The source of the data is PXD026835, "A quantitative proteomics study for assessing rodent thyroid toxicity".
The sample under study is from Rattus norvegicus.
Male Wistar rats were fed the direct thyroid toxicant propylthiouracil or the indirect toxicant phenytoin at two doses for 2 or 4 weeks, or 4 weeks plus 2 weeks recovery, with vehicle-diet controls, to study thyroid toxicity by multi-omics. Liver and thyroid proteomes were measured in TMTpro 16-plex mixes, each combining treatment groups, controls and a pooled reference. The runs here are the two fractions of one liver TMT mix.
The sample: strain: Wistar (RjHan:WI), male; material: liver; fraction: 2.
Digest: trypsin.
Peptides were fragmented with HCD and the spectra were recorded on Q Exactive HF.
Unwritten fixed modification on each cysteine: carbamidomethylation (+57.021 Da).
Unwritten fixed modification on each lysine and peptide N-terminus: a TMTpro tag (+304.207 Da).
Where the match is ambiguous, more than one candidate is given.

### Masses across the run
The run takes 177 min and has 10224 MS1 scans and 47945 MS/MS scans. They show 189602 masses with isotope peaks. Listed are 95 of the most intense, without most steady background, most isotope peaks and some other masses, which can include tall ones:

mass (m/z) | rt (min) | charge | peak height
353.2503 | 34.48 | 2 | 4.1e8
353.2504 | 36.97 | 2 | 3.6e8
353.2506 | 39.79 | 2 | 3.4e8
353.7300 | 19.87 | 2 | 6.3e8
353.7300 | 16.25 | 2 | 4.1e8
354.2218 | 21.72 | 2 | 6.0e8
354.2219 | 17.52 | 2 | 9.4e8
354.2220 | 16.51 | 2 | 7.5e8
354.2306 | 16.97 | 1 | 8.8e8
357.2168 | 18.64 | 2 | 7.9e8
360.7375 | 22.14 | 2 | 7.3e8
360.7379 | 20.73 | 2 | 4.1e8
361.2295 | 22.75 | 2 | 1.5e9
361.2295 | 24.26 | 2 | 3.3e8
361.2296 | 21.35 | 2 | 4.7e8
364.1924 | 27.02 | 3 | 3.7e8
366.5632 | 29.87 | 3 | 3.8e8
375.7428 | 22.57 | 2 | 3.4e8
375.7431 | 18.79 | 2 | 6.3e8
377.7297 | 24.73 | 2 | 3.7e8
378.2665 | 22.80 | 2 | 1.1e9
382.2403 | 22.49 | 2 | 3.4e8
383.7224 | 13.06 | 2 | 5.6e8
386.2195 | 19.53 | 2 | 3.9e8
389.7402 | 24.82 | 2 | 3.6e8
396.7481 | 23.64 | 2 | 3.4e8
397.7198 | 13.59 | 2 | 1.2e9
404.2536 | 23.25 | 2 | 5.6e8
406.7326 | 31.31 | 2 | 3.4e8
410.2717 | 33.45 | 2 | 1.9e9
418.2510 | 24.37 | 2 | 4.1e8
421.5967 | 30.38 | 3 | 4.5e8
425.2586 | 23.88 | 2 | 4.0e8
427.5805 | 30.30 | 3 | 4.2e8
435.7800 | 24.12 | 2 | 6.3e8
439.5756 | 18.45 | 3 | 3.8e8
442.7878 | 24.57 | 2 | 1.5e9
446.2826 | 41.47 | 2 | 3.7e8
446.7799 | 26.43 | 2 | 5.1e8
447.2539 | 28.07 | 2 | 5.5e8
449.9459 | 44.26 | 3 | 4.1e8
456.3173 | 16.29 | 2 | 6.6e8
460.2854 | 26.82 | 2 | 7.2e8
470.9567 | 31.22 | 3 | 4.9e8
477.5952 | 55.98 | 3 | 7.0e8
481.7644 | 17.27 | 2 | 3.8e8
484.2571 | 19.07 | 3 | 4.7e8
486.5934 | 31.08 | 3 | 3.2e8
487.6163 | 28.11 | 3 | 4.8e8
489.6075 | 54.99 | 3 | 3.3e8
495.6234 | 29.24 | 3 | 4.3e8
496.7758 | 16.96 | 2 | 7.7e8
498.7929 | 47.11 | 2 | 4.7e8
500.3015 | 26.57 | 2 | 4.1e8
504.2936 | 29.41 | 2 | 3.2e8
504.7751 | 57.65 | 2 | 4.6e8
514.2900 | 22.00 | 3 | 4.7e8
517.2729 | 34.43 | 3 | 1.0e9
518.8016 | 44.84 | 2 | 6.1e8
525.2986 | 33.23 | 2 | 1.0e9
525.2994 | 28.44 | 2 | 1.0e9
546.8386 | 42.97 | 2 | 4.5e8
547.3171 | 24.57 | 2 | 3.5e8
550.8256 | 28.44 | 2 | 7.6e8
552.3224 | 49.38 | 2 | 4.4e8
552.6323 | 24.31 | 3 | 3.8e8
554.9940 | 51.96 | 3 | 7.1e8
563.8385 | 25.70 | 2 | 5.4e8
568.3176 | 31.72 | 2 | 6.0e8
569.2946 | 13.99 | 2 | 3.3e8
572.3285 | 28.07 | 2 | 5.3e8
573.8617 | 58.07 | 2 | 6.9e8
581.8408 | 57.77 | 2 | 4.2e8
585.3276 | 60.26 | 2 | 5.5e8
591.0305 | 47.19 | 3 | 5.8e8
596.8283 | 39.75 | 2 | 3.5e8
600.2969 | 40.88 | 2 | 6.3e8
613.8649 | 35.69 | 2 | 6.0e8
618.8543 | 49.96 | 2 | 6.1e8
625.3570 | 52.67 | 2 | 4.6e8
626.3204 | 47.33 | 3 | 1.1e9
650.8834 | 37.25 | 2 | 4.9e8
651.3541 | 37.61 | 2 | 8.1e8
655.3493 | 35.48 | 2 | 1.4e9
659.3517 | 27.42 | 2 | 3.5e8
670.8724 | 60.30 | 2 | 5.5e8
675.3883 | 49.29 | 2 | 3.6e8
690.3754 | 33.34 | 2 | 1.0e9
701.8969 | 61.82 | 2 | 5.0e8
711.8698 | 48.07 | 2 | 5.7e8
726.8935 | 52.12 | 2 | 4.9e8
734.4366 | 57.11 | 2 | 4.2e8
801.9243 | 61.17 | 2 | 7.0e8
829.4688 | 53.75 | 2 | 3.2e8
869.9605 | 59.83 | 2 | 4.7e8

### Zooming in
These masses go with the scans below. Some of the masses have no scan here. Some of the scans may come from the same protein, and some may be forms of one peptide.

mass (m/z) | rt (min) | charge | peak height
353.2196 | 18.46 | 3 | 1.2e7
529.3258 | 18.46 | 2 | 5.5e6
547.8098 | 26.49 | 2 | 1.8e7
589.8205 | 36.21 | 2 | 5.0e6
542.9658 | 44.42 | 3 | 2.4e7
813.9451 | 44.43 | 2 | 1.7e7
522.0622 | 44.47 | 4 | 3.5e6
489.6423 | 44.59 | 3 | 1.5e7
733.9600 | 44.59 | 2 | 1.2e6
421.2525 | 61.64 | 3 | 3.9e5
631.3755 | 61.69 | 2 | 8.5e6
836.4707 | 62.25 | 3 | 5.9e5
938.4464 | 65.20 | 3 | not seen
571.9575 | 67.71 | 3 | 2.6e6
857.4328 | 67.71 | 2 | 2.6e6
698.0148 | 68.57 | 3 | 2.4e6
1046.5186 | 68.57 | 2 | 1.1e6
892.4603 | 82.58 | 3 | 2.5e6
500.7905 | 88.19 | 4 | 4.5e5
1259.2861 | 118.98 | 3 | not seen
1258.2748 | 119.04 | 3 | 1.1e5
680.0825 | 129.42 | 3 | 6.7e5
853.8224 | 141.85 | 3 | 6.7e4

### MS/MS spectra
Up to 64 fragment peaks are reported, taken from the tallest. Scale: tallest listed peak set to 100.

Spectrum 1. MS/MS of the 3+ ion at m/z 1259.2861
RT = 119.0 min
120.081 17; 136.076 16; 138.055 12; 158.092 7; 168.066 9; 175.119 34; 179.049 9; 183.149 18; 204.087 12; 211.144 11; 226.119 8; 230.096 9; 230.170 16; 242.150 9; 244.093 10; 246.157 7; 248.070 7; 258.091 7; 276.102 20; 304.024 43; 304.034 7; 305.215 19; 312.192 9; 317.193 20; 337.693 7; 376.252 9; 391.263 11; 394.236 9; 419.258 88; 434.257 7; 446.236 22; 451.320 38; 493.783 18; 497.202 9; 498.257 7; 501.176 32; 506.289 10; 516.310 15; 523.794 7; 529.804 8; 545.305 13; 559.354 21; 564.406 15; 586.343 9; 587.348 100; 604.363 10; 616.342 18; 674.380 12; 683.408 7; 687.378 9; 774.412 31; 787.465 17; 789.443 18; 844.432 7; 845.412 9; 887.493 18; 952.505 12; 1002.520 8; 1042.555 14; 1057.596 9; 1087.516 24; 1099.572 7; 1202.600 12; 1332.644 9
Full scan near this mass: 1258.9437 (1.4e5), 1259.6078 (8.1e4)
Fragment assignments:
  587.348 b3
  419.258 b1
  175.119 y1
  501.176 internal-PCQD
  774.412 y8
  1087.516 b7
  446.236 y4
  559.354 a3
  317.193 y3
  305.215 whole tag
  887.493 y9
  616.342 y6
  183.149 internal-PI-28
  516.310 b2
  545.305 y5
  1202.600 y12
  391.263 a1
  211.144 internal-PI
  244.093 internal-QD
  687.378 y7
  312.192 internal-PIT
  242.150 internal-LQ
  230.096 internal-PC-28
  1002.520 y10
  248.070 internal-SC
  258.091 internal-PC
  844.432 b5
  246.157 y2
  498.257 internal-PITGE
  158.092 y1-17
Matches:
* NPAPCQDPITGENLASCLQAEAEDISAAVEAAR picked at isotope +3	highly likely, 85%
Source protein: Aldehyde dehydrogenase family 16 member A1 (Aldh16a1, Q3T1L0)

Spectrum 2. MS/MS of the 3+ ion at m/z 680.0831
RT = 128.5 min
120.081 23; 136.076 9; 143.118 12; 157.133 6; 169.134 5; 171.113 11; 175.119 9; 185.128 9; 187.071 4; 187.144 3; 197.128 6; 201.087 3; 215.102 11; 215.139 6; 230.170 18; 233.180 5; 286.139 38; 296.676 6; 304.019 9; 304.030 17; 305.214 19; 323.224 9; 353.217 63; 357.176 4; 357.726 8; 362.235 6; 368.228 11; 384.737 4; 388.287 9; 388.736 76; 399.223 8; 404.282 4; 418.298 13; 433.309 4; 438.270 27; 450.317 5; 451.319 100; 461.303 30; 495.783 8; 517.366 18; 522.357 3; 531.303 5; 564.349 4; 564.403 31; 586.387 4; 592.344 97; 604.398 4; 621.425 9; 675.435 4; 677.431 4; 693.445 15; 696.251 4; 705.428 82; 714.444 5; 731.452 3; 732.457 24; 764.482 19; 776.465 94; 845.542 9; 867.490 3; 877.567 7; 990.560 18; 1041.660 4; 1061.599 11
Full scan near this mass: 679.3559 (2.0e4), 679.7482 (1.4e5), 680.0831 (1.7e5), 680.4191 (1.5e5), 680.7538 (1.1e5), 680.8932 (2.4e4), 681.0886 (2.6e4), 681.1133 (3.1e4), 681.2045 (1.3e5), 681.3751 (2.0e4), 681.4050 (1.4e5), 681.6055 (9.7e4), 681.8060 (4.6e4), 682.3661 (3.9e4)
Fragment assignments: -
Matches: unassigned

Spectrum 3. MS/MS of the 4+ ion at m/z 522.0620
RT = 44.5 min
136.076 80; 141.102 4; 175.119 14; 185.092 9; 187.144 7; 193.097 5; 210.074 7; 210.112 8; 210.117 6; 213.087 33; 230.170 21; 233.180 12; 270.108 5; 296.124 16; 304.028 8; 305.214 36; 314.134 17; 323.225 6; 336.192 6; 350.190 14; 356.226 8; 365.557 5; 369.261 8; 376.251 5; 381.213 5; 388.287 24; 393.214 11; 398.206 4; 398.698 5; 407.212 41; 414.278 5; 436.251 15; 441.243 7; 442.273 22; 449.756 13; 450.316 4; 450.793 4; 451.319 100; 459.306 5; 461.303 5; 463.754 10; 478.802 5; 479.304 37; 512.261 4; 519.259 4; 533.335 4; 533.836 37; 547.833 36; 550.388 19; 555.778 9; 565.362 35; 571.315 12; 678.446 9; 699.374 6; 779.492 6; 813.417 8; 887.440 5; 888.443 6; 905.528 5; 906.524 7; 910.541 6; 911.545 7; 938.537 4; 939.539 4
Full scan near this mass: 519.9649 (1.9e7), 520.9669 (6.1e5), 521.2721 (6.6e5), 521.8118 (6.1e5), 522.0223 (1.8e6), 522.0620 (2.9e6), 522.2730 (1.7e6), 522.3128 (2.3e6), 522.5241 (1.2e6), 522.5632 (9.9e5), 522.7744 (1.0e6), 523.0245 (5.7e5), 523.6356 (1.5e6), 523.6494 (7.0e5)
Fragment assignments:
  451.319 y1
  136.076 imm Y
  479.304 b3^2
  305.214 whole tag
  547.833 b4^2
  565.362 y2
  314.134 internal-PDT
  296.124 internal-PDT-18
  436.251 b6^3
  678.446 y3
  369.261 b1^2
  779.492 y4
  365.557 b4^3
  450.793 b2^2
Matches:
* KYGHPDTLNK	almost certain, 99%
Source protein: Protein S100-A9 (S100a9, P50116)

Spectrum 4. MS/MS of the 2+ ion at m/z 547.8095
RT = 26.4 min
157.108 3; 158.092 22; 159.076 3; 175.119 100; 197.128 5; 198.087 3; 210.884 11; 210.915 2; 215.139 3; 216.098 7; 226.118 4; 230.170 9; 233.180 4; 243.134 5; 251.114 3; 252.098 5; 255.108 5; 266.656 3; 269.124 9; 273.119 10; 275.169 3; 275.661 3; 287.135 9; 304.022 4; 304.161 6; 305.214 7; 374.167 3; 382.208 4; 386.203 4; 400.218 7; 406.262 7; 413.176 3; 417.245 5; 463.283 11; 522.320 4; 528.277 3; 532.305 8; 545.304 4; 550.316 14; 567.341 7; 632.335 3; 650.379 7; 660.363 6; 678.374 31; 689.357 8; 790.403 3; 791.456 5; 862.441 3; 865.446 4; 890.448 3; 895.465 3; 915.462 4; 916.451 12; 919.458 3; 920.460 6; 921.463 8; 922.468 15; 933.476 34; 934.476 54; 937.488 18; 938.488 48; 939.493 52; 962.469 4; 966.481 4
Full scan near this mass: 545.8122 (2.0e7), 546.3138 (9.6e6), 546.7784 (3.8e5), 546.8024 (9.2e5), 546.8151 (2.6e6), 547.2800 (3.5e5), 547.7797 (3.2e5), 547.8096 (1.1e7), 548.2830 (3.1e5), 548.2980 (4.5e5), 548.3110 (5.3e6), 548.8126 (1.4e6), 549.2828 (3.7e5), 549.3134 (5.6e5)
Fragment assignments:
  175.119 y1
  678.374 b4
  158.092 y1-17
  550.316 b3
  463.283 b2
  273.119 internal-GSQ
  287.135 y2-17
  689.357 y6
  532.305 b3-18
  305.214 whole tag
  400.218 y3-17
  406.262 b1
  650.379 a4
  660.363 b4-18
  304.161 y2
  417.245 y3
  255.108 internal-GSQ-18
  791.456 b5
  386.203 internal-GSQL
  545.304 y4
  522.320 a3
  157.108 y1-18
  528.277 y4-17
  632.335 y5
Matches:
* TGSQLER	almost certain, 99%
Source protein: Protein S100-A9 (S100a9, P50116)

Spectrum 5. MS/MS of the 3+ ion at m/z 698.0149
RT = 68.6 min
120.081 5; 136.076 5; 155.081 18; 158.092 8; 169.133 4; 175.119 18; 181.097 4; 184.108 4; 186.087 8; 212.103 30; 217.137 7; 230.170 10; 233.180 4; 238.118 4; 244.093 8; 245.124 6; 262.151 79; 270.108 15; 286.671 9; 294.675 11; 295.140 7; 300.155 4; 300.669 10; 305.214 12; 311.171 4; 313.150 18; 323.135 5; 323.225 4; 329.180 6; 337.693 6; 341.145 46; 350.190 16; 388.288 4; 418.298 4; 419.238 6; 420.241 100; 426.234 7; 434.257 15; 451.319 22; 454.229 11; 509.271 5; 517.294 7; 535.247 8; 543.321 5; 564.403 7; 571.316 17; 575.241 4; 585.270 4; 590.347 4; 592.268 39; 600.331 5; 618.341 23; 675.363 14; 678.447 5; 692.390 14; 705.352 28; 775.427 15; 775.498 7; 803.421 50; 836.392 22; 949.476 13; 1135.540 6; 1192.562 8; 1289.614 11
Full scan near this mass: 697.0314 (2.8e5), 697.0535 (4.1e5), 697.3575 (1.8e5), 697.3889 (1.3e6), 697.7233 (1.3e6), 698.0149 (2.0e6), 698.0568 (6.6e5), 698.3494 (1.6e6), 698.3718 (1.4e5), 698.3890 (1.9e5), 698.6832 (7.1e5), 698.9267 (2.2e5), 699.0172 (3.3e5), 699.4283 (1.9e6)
Fragment assignments:
  420.241 b1
  262.151 y2
  803.421 b5
  341.145 internal-PGGE
  592.268 y6
  212.103 internal-PGG
  705.352 y7
  618.341 b3
  836.392 y8
  175.119 y1
  155.081 internal-PG
  775.427 a5
  675.363 b4
  949.476 y9
  305.214 whole tag
  1289.614 y13
  454.229 internal-PGGEL
  1192.562 y12
  158.092 y1-17
  244.093 internal-GGE
  535.247 y5
  186.087 internal-GQ
  517.294 b2
  245.124 y2-17
  329.180 internal-LGGT
  1135.540 y11
  600.331 b3-18
  300.155 internal-GEL
  575.241 y6-17
  585.270 internal-PGGELM
  590.347 a3
Matches:
* DPTGQPGGELMLGGTDSR	almost certain, 99%
Source protein: Cathepsin D (Ctsd, P24268)

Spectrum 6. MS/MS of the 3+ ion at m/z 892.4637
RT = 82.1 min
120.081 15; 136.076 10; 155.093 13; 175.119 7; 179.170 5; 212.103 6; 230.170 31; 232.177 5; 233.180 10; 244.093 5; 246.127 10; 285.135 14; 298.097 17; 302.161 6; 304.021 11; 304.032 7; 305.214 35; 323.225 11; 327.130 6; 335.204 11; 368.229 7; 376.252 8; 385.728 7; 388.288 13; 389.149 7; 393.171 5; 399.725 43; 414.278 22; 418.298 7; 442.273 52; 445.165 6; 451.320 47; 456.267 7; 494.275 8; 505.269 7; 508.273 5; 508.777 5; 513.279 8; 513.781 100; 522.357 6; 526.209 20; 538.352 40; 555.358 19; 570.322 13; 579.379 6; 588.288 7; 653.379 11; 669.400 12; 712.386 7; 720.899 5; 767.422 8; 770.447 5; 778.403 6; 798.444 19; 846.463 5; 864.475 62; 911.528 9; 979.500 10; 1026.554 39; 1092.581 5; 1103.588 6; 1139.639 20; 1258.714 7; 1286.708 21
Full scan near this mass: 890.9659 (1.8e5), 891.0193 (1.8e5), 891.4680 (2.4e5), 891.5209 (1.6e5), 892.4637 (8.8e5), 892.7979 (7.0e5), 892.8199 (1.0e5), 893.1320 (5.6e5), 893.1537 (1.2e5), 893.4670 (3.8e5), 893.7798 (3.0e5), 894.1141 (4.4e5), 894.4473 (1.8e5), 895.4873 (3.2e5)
Fragment assignments:
  513.781 b6^2
  864.475 y5
  442.273 b1
  451.320 y1
  399.725 b4^2
  538.352 y2
  1026.554 b6
  305.214 whole tag
  414.278 a1
  1286.708 b8
  526.209 internal-HCID
  1139.639 b7
  555.358 b2
  798.444 b4
  298.097 internal-HC
  120.081 imm F
  285.135 internal-FH
  570.322 b7^2
  669.400 b3
  335.204 b3^2
  653.379 y3
  979.500 y6
  911.528 b5
  767.422 y4
  389.149 internal-CID
  712.386 b9^2
  1258.714 a8
  456.267 b5^2
  505.269 b6-17^2
  445.165 internal-FHC
  327.130 internal-DPN
  212.103 internal-PN
  770.447 a4
  846.463 y5-18
  1092.581 y7
  244.093 internal-NE
Matches:
* HLNEIDLFHCIDPNDSK	almost certain, 99%
Source protein: Prostaglandin E synthase 3 (Ptges3, P83868)

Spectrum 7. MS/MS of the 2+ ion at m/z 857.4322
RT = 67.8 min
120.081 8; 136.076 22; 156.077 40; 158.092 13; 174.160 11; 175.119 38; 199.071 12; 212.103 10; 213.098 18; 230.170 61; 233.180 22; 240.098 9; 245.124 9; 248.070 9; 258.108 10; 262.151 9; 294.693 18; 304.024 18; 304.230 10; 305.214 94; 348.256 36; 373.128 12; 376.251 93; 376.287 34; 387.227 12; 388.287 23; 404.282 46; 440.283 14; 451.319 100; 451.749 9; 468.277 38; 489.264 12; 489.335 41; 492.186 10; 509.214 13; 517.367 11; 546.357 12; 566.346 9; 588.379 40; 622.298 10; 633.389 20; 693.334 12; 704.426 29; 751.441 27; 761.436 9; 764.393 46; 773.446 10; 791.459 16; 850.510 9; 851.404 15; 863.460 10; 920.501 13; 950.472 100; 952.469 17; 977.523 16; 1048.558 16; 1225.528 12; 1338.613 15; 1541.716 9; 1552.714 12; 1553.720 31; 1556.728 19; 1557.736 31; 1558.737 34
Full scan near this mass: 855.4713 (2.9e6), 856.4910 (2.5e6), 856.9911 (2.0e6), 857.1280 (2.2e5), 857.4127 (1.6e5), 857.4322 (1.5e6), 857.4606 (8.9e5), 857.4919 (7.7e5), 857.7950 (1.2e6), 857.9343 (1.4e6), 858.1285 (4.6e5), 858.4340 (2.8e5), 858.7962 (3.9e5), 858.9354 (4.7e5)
Fragment assignments:
  950.472 y9
  305.214 whole tag
  376.251 b1
  764.393 b4
  489.335 b2
  175.119 y1
  348.256 a1
  1338.613 y12
  851.404 y8
  509.214 y4
  158.092 y1-17
  693.334 y6
  1225.528 y11
  492.186 y4-17
  622.298 y5
  863.460 b5
  262.151 y2
  245.124 y2-17
Matches:
* ALCDVGTAISCSR	almost certain, 99%
Source protein: Vitamin K epoxide reductase complex subunit 1 (Vkorc1, Q6TEK4)

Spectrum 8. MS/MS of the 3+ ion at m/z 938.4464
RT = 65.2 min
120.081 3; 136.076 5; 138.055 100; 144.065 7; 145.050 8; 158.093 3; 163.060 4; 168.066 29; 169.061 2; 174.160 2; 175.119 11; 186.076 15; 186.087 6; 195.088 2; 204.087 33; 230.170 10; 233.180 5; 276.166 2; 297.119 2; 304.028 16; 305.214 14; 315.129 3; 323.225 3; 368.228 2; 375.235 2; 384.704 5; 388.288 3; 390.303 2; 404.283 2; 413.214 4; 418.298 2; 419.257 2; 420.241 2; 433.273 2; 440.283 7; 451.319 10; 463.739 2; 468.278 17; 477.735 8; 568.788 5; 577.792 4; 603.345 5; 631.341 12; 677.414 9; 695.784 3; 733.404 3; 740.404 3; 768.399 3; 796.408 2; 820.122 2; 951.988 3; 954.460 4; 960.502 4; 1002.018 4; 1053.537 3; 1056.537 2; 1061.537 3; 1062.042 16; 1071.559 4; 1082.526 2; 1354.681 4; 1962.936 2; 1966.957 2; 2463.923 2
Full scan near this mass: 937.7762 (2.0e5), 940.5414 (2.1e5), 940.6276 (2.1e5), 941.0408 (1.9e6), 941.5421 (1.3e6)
Fragment assignments: -
Matches: no confident match

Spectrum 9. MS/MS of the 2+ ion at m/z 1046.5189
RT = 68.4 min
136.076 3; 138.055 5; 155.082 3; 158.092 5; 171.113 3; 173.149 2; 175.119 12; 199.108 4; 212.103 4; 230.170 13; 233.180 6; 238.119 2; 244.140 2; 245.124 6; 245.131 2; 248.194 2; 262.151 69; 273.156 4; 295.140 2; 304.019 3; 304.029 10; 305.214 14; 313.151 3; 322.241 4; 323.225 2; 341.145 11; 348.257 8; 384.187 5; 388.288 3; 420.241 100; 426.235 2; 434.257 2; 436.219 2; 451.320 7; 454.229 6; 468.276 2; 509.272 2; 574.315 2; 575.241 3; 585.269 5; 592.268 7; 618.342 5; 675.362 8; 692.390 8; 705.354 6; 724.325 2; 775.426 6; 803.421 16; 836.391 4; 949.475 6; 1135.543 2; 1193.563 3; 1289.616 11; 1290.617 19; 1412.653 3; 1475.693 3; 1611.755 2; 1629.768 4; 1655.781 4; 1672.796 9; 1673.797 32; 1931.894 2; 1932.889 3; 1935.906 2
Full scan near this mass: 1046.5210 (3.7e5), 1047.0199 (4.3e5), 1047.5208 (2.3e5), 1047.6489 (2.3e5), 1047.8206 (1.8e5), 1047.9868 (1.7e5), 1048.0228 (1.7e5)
Same neutral mass as scan 5, in a different charge state and at about the same time. Recurring here: that scan's y1, y2, y6, y7, y8, y9, y11 and y13.
Fragment assignments:
  420.241 b1
  262.151 y2
  803.421 b5
  305.214 whole tag
  175.119 y1
  341.145 internal-PGGE
  1289.616 y13
  1672.796 y17
  675.362 b4
  592.268 y6
  949.475 y9
  454.229 internal-PGGEL
  245.124 y2-17
  705.354 y7
  775.426 a5
  618.342 b3
  158.092 y1-17
  384.187 internal-PTGQ
  585.269 internal-PGGELM
  836.391 y8
  1655.781 y17-17
  212.103 internal-PGG
  199.108 internal-PT
  575.241 y6-17
  171.113 internal-LG
  155.082 internal-PG
  244.140 y2-18
  1135.543 y11
  245.131 internal-LM
Matches:
* DPTGQPGGELMLGGTDSR	almost certain, 99%
Source protein: Cathepsin D (Ctsd, P24268)

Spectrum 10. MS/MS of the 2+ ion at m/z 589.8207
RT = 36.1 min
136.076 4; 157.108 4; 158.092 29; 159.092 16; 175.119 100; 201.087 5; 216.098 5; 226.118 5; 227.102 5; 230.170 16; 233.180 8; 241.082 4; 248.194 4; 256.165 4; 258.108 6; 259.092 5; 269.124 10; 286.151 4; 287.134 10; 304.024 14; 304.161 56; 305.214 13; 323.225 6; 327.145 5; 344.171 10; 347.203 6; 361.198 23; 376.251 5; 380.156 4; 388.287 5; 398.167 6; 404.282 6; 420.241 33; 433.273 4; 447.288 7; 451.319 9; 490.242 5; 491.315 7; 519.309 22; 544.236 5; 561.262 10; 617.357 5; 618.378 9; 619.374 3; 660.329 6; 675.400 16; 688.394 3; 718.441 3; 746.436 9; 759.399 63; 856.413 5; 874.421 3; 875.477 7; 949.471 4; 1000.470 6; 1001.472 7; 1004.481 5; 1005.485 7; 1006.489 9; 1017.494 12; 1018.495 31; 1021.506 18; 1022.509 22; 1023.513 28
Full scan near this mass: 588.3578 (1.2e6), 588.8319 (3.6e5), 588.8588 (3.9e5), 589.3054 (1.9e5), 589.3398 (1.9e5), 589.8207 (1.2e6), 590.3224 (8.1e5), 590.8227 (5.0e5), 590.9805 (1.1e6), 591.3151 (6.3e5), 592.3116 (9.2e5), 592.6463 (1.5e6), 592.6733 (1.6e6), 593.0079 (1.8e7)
Fragment assignments:
  175.119 y1
  759.399 y7
  304.161 y2
  420.241 b1
  158.092 y1-17
  519.309 b2
  675.400 b4
  305.214 whole tag
  287.134 y2-17
  561.262 y5
  618.378 b3
  746.436 b5
  491.315 a2
  875.477 b6
  660.329 y6
  258.108 internal-GAE
  544.236 y5-17
  201.087 internal-AE
  259.092 internal-EE
  157.108 y1-18
  256.165 internal-VVG
  286.151 y2-18
  241.082 internal-EE-18
  718.441 a5
Matches:
* DVVGAEER	almost certain, 99%
Source protein: NADH:ubiquinone oxidoreductase subunit V3 (Ndufv3, G3V644)

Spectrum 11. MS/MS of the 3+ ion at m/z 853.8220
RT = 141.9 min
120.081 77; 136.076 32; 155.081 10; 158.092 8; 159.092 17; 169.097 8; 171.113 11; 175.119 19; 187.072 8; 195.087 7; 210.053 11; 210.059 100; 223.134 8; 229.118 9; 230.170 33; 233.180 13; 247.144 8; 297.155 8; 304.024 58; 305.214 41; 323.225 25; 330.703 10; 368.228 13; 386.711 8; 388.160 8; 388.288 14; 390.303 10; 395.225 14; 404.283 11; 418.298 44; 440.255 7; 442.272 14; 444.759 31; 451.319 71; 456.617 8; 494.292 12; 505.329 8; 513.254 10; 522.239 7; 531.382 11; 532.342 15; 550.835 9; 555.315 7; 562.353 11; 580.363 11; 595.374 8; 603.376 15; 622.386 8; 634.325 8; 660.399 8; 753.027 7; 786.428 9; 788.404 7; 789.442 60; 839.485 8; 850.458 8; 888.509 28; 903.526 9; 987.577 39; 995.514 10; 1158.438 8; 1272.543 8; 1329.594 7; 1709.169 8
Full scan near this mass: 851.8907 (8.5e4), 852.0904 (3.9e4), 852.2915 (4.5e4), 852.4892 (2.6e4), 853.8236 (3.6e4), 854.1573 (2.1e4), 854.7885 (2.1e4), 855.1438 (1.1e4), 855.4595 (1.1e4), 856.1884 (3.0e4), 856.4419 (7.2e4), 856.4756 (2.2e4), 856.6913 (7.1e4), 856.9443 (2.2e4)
Fragment assignments: -
Matches: no confident match

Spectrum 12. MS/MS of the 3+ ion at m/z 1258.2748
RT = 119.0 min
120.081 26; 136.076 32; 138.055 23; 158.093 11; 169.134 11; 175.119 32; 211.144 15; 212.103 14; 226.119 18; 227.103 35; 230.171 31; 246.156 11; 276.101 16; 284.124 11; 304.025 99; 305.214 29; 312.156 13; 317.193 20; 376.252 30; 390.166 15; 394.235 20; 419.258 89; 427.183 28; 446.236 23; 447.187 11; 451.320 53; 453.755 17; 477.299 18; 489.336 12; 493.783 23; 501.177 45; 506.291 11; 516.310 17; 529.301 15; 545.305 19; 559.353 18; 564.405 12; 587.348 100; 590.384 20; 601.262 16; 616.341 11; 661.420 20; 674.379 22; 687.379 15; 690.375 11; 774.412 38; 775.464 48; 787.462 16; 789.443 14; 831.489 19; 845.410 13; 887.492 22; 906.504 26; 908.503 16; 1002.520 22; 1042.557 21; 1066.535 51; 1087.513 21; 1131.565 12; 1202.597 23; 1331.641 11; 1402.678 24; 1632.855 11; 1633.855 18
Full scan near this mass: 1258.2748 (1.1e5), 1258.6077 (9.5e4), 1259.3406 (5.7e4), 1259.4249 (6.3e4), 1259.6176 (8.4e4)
Fragment assignments:
  587.348 b3
  419.258 b1
  501.177 internal-PCQD
  774.412 y8
  175.119 y1
  305.214 whole tag
  1402.678 y14
  446.236 y4
  1202.597 y12
  887.492 y9
  1002.520 y10
  1087.513 b7
  317.193 y3
  545.305 y5
  559.353 a3
  516.310 b2
  687.379 y7
  1131.565 y11
  616.341 y6
  158.093 y1-17
  1331.641 y13
  246.156 y2
Matches:
* NPAPCQDPITGENLASCLQAEAEDISAAVEAAR	almost certain, 99%
Source protein: Aldehyde dehydrogenase family 16 member A1 (Aldh16a1, Q3T1L0)

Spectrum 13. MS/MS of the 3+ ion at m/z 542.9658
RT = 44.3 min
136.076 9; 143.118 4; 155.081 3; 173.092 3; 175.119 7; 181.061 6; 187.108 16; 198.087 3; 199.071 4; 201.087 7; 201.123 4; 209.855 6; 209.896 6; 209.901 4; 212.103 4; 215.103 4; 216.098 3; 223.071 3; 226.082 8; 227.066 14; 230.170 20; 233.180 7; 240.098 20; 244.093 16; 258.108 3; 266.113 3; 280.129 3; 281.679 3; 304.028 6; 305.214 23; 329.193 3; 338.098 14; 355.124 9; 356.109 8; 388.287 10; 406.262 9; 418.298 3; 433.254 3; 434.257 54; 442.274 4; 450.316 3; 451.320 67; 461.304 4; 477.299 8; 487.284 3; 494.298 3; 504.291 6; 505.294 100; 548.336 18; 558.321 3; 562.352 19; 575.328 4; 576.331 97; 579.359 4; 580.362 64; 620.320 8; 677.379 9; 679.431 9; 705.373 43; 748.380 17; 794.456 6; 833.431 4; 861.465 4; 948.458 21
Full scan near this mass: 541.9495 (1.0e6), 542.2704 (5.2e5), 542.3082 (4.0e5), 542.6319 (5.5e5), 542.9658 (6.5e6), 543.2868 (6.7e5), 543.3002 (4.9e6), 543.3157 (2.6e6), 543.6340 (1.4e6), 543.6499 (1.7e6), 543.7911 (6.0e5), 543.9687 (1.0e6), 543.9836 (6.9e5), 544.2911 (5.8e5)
Fragment assignments:
  505.294 b2
  576.331 b3
  451.320 y1
  580.362 y2
  434.257 b1
  705.373 b4
  305.214 whole tag
  948.458 b6
  240.098 internal-EQ-18
  562.352 y2-18
  548.336 a3
  244.093 internal-QD
  187.108 internal-DV-28
  679.431 y3
  677.379 a4
  406.262 a1
  477.299 a2
  201.087 internal-AE
  794.456 y4
  833.431 b5
  215.103 internal-DV
  281.679 y2-18^2
  487.284 b2-18
  258.108 internal-EQ
  558.321 b3-18
  216.098 internal-QD-28
  173.092 internal-AE-28
Matches:
* EAAEQDVEK	almost certain, 99%
Source protein: Large ribosomal subunit protein eL13 (Rpl13, P41123)

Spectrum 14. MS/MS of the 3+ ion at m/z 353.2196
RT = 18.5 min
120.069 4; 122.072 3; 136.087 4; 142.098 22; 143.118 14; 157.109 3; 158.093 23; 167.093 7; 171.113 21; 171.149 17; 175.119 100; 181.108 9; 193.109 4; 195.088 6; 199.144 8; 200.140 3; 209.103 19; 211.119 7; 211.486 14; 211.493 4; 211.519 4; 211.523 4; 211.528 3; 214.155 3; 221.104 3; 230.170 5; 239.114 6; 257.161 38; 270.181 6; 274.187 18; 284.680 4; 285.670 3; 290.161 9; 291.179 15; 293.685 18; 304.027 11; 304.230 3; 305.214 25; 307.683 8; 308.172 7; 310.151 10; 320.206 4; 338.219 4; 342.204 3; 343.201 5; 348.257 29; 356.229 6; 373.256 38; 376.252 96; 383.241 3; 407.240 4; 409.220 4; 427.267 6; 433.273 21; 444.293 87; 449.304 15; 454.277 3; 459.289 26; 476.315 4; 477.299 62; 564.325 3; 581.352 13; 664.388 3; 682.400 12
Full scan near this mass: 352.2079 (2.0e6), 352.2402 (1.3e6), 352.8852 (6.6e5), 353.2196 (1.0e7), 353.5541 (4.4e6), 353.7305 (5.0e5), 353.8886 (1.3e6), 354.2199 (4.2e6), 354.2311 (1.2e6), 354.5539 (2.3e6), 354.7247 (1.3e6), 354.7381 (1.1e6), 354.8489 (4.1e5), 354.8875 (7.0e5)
Fragment assignments:
  175.119 y1
  376.252 b1
  444.293 y4
  477.299 b2
  257.161 y2-17
  373.256 y3
  348.257 a1
  459.289 b2-18
  305.214 whole tag
  158.093 y1-17
  171.113 internal-AV
  209.103 internal-HA
  274.187 y2
  171.149 internal-VV-28
  449.304 a2
  291.179 y5^2
  143.118 internal-AV-28
  581.352 y5
  682.400 y6
  310.151 internal-THA
  181.108 internal-HA-28
  307.683 b3^2
  199.144 internal-VV
  211.119 internal-TH-28
  308.172 internal-HAV
  239.114 internal-TH
  427.267 y4-17
  356.229 y3-17
  270.181 internal-AVV
  343.201 b4^2
  409.220 internal-THAV
  407.240 internal-HAVV
  157.109 y1-18
  221.104 internal-TH-18
  664.388 y6-18
  564.325 y5-17
Matches:
* ATHAVVR	almost certain, 99%
Source protein: N(G),N(G)-dimethylarginine dimethylaminohydrolase 1 (Ddah1, O08557)

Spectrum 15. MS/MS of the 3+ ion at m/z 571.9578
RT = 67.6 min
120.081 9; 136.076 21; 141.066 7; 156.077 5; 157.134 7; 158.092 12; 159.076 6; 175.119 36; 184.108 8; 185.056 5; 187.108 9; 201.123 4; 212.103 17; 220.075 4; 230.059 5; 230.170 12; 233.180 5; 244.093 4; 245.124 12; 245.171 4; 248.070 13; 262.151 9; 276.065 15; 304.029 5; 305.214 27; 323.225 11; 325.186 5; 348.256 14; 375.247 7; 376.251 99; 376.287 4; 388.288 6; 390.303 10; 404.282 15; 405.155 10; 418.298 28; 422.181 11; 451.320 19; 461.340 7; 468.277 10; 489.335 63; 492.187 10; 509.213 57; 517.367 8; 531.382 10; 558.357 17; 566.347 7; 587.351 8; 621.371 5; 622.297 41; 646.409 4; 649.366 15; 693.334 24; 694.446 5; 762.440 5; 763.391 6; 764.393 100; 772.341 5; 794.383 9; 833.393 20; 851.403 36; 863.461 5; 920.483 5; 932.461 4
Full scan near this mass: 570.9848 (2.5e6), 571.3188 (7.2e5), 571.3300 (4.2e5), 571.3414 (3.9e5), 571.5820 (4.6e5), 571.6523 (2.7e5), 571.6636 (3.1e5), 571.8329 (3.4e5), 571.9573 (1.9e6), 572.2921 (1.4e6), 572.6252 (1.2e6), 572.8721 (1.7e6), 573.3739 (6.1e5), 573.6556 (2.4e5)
The same neutral mass as scan 7, in a different charge state and at about the same time. Shared peaks include scan 7's b4, b5, y1, y2, y4, y5, y6 and y8.
Fragment assignments:
  764.393 b4
  376.251 b1
  489.335 b2
  509.213 y4
  622.297 y5
  851.403 y8
  175.119 y1
  305.214 whole tag
  693.334 y6
  833.393 y8-18
  649.366 b3
  276.065 internal-CD
  348.256 a1
  248.070 internal-SC
  158.092 y1-17
  245.124 y2-17
  422.181 y3
  492.187 y4-17
  405.155 y3-17
  794.383 y7
  262.151 y2
  461.340 a2
  141.066 internal-GT-18
  159.076 internal-GT
  230.059 internal-SC-18
  621.371 a3
  920.483 b6
  863.461 b5
  201.123 internal-IS
  932.461 y9-18
  220.075 internal-SC-28
Matches:
* ALCDVGTAISCSR	almost certain, 99%
Source protein: Vitamin K epoxide reductase complex subunit 1 (Vkorc1, Q6TEK4)

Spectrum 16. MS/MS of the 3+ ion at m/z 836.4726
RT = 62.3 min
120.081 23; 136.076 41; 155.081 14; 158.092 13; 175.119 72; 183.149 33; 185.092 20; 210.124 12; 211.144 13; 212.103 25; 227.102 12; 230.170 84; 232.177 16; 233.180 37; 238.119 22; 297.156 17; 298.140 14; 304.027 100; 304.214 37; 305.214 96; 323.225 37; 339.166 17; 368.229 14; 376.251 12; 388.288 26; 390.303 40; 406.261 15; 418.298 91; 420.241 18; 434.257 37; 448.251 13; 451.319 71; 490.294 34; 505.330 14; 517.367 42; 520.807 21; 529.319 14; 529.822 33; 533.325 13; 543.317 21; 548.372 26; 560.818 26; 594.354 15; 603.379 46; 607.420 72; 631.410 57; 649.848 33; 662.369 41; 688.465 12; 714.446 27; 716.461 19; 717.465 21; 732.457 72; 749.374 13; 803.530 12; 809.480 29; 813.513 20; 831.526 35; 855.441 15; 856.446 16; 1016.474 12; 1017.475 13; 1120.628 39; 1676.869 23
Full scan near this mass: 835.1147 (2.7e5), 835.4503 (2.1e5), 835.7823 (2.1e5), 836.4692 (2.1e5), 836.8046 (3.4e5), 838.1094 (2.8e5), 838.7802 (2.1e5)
Fragment assignments:
  305.214 whole tag
  418.298 b1
  607.420 y2
  175.119 y1
  732.457 b4
  631.410 b3
  517.367 b2
  390.303 a1
  1120.628 y7
  304.214 y2^2
  831.526 b5
  809.480 y4
  714.446 b4-18
  560.818 y7^2
  1676.869 y13
  813.513 b5-18
  298.140 internal-AEP
  158.092 y1-17
  803.530 a5
Matches:
* LVNTVPSATAEPVDSDKR	almost certain, 99%
Source protein: cysteine--tRNA ligase (Cars2, A0A8I5ZXZ9)

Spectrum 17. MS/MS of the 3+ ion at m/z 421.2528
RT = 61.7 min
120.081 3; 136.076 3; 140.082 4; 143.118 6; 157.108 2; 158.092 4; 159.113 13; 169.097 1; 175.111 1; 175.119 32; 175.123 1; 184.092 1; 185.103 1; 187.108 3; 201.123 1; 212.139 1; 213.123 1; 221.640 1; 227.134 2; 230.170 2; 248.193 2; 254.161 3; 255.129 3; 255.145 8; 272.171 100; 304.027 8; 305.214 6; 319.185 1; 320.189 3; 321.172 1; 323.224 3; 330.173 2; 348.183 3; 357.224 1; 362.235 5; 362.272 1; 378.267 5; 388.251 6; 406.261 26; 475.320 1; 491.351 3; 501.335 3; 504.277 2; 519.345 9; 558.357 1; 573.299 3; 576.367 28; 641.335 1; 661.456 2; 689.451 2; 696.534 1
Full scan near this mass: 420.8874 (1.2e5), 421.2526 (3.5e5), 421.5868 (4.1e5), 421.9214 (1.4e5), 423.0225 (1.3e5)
Fragment assignments:
  272.171 y2
  175.119 y1
  576.367 b3
  406.261 b1
  159.113 internal-SV-28
  519.345 b2
  255.145 y2-17
  305.214 whole tag
  378.267 a1
  158.092 y1-17
  501.335 b2-18
  254.161 y2-18
  491.351 a2
  187.108 internal-SV
  573.299 y5
  661.456 a4
  157.108 y1-18
  689.451 b4
  558.357 b3-18
  169.097 internal-SV-18
  201.123 internal-IS
Matches:
* TIGISVDPR	almost certain, 99%
Source protein: Large ribosomal subunit protein eL13 (Rpl13, P41123)

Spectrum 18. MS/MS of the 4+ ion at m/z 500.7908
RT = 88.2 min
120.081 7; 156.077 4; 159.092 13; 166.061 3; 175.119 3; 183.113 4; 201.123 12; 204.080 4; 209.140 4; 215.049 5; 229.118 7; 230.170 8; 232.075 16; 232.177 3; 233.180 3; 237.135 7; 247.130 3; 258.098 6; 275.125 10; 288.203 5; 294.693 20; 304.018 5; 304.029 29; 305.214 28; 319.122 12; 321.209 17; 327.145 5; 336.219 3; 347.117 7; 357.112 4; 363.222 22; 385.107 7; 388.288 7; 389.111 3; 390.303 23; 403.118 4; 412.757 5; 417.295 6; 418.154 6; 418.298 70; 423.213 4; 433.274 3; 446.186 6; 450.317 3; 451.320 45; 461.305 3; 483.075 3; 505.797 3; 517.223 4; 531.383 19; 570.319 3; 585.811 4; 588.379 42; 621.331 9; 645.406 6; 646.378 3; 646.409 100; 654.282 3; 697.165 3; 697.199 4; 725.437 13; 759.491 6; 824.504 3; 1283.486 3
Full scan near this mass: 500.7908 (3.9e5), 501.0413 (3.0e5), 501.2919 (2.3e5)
Fragment assignments:
  646.409 b3
  418.298 b1
  451.320 y1
  588.379 y2
  305.214 whole tag
  390.303 a1
  363.222 y3^2
  294.693 y2^2
  531.383 b2
  232.075 internal-AC
  725.437 y3
  159.092 imm W
  201.123 internal-LD-28
  319.122 internal-CW-28
  275.125 internal-HH
  621.331 y7^2
  237.135 internal-VH
  347.117 internal-CW
  229.118 internal-LD
  418.154 internal-ACW
  446.186 internal-CWV
  759.491 b4
  412.757 y4^2
  585.811 y6^2
  423.213 internal-WVH
  209.140 internal-VH-28
  204.080 internal-AC-28
  517.223 internal-ACWV
  824.504 y4
  247.130 internal-HH-28
  505.797 y5^2
Matches:
* LLDIACWVHHK	almost certain, 99%
Source protein: Cathepsin D (Ctsd, P24268)

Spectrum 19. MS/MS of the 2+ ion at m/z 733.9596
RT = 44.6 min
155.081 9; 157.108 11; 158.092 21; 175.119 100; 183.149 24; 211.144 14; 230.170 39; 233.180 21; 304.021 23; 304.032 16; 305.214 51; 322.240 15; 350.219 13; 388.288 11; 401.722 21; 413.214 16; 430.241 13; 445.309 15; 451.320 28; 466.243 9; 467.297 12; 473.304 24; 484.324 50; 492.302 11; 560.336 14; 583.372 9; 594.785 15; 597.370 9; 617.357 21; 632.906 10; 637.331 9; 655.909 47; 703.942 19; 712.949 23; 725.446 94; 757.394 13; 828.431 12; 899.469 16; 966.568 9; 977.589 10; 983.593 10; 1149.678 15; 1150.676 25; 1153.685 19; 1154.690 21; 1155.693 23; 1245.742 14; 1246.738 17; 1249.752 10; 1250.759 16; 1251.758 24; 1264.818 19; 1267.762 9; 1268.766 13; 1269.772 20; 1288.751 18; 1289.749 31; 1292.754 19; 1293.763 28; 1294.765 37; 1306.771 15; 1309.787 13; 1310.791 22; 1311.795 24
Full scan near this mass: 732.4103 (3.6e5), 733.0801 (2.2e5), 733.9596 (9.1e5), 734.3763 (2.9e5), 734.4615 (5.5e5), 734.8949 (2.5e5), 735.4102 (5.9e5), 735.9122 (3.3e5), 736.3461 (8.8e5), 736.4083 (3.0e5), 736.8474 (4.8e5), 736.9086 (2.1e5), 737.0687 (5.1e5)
Fragment assignments:
  175.119 y1
  725.446 prec-17^2
  305.214 whole tag
  484.324 y4
  473.304 b2
  617.357 b4
  158.092 y1-17
  445.309 a2
  560.336 b3
  467.297 y4-17
  157.108 y1-18
  492.302 b7^2
  977.589 y9-17
  983.593 b7
  597.370 b9^2
  966.568 b7-17
Matches:
* PASGPIRPIVR	almost certain, 99%
Source protein: Large ribosomal subunit protein eL13 (Rpl13, P41123)

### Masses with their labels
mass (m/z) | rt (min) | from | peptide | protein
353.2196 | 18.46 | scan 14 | ATHAVVR | Ddah1
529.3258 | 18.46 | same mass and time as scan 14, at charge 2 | ATHAVVR | Ddah1
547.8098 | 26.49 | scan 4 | TGSQLER | S100a9
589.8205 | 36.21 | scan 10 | DVVGAEER | Ndufv3
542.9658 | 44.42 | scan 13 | EAAEQDVEK | Rpl13
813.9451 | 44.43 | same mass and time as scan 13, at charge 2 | EAAEQDVEK | Rpl13
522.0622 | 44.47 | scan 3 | KYGHPDTLNK | S100a9
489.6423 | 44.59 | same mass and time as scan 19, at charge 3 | PASGPIRPIVR | Rpl13
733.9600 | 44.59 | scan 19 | PASGPIRPIVR | Rpl13
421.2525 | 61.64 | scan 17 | TIGISVDPR | Rpl13
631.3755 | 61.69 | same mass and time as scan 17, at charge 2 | TIGISVDPR | Rpl13
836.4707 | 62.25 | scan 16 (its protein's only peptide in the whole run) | LVNTVPSATAEPVDSDKR | Cars2 (rests on one peptide)
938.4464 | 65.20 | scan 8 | unlabelled | -
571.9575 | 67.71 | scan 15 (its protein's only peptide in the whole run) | ALCDVGTAISCSR | Vkorc1 (rests on one peptide)
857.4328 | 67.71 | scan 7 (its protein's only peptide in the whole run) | ALCDVGTAISCSR | Vkorc1 (rests on one peptide)
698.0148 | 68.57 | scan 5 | DPTGQPGGELMLGGTDSR | Ctsd
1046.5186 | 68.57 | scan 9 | DPTGQPGGELMLGGTDSR | Ctsd
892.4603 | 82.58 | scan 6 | HLNEIDLFHCIDPNDSK | Ptges3
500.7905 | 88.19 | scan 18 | LLDIACWVHHK | Ctsd
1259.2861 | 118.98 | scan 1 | NPAPCQDPITGENLASCLQAEAEDISAAVEAAR picked at isotope +3 | Aldh16a1
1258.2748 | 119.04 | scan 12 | NPAPCQDPITGENLASCLQAEAEDISAAVEAAR | Aldh16a1
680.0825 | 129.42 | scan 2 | unlabelled | -
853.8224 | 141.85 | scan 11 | unlabelled | -

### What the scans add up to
- Scans 3 and 4: 2 peptides of Protein S100-A9 (S100a9, P50116). These scans cover residues 5-11 and 26-35 of its 113 residues.
- Scans 5, 9 and 18: 2 peptides of Cathepsin D (Ctsd, P24268). These scans cover residues 112-122 and 231-248 of its 407 residues.
- Scans 13, 17 and 19: 3 peptides of Large ribosomal subunit protein eL13 (Rpl13, P41123). These scans cover residues 50-60, 93-101 and 201-209 of its 211 residues.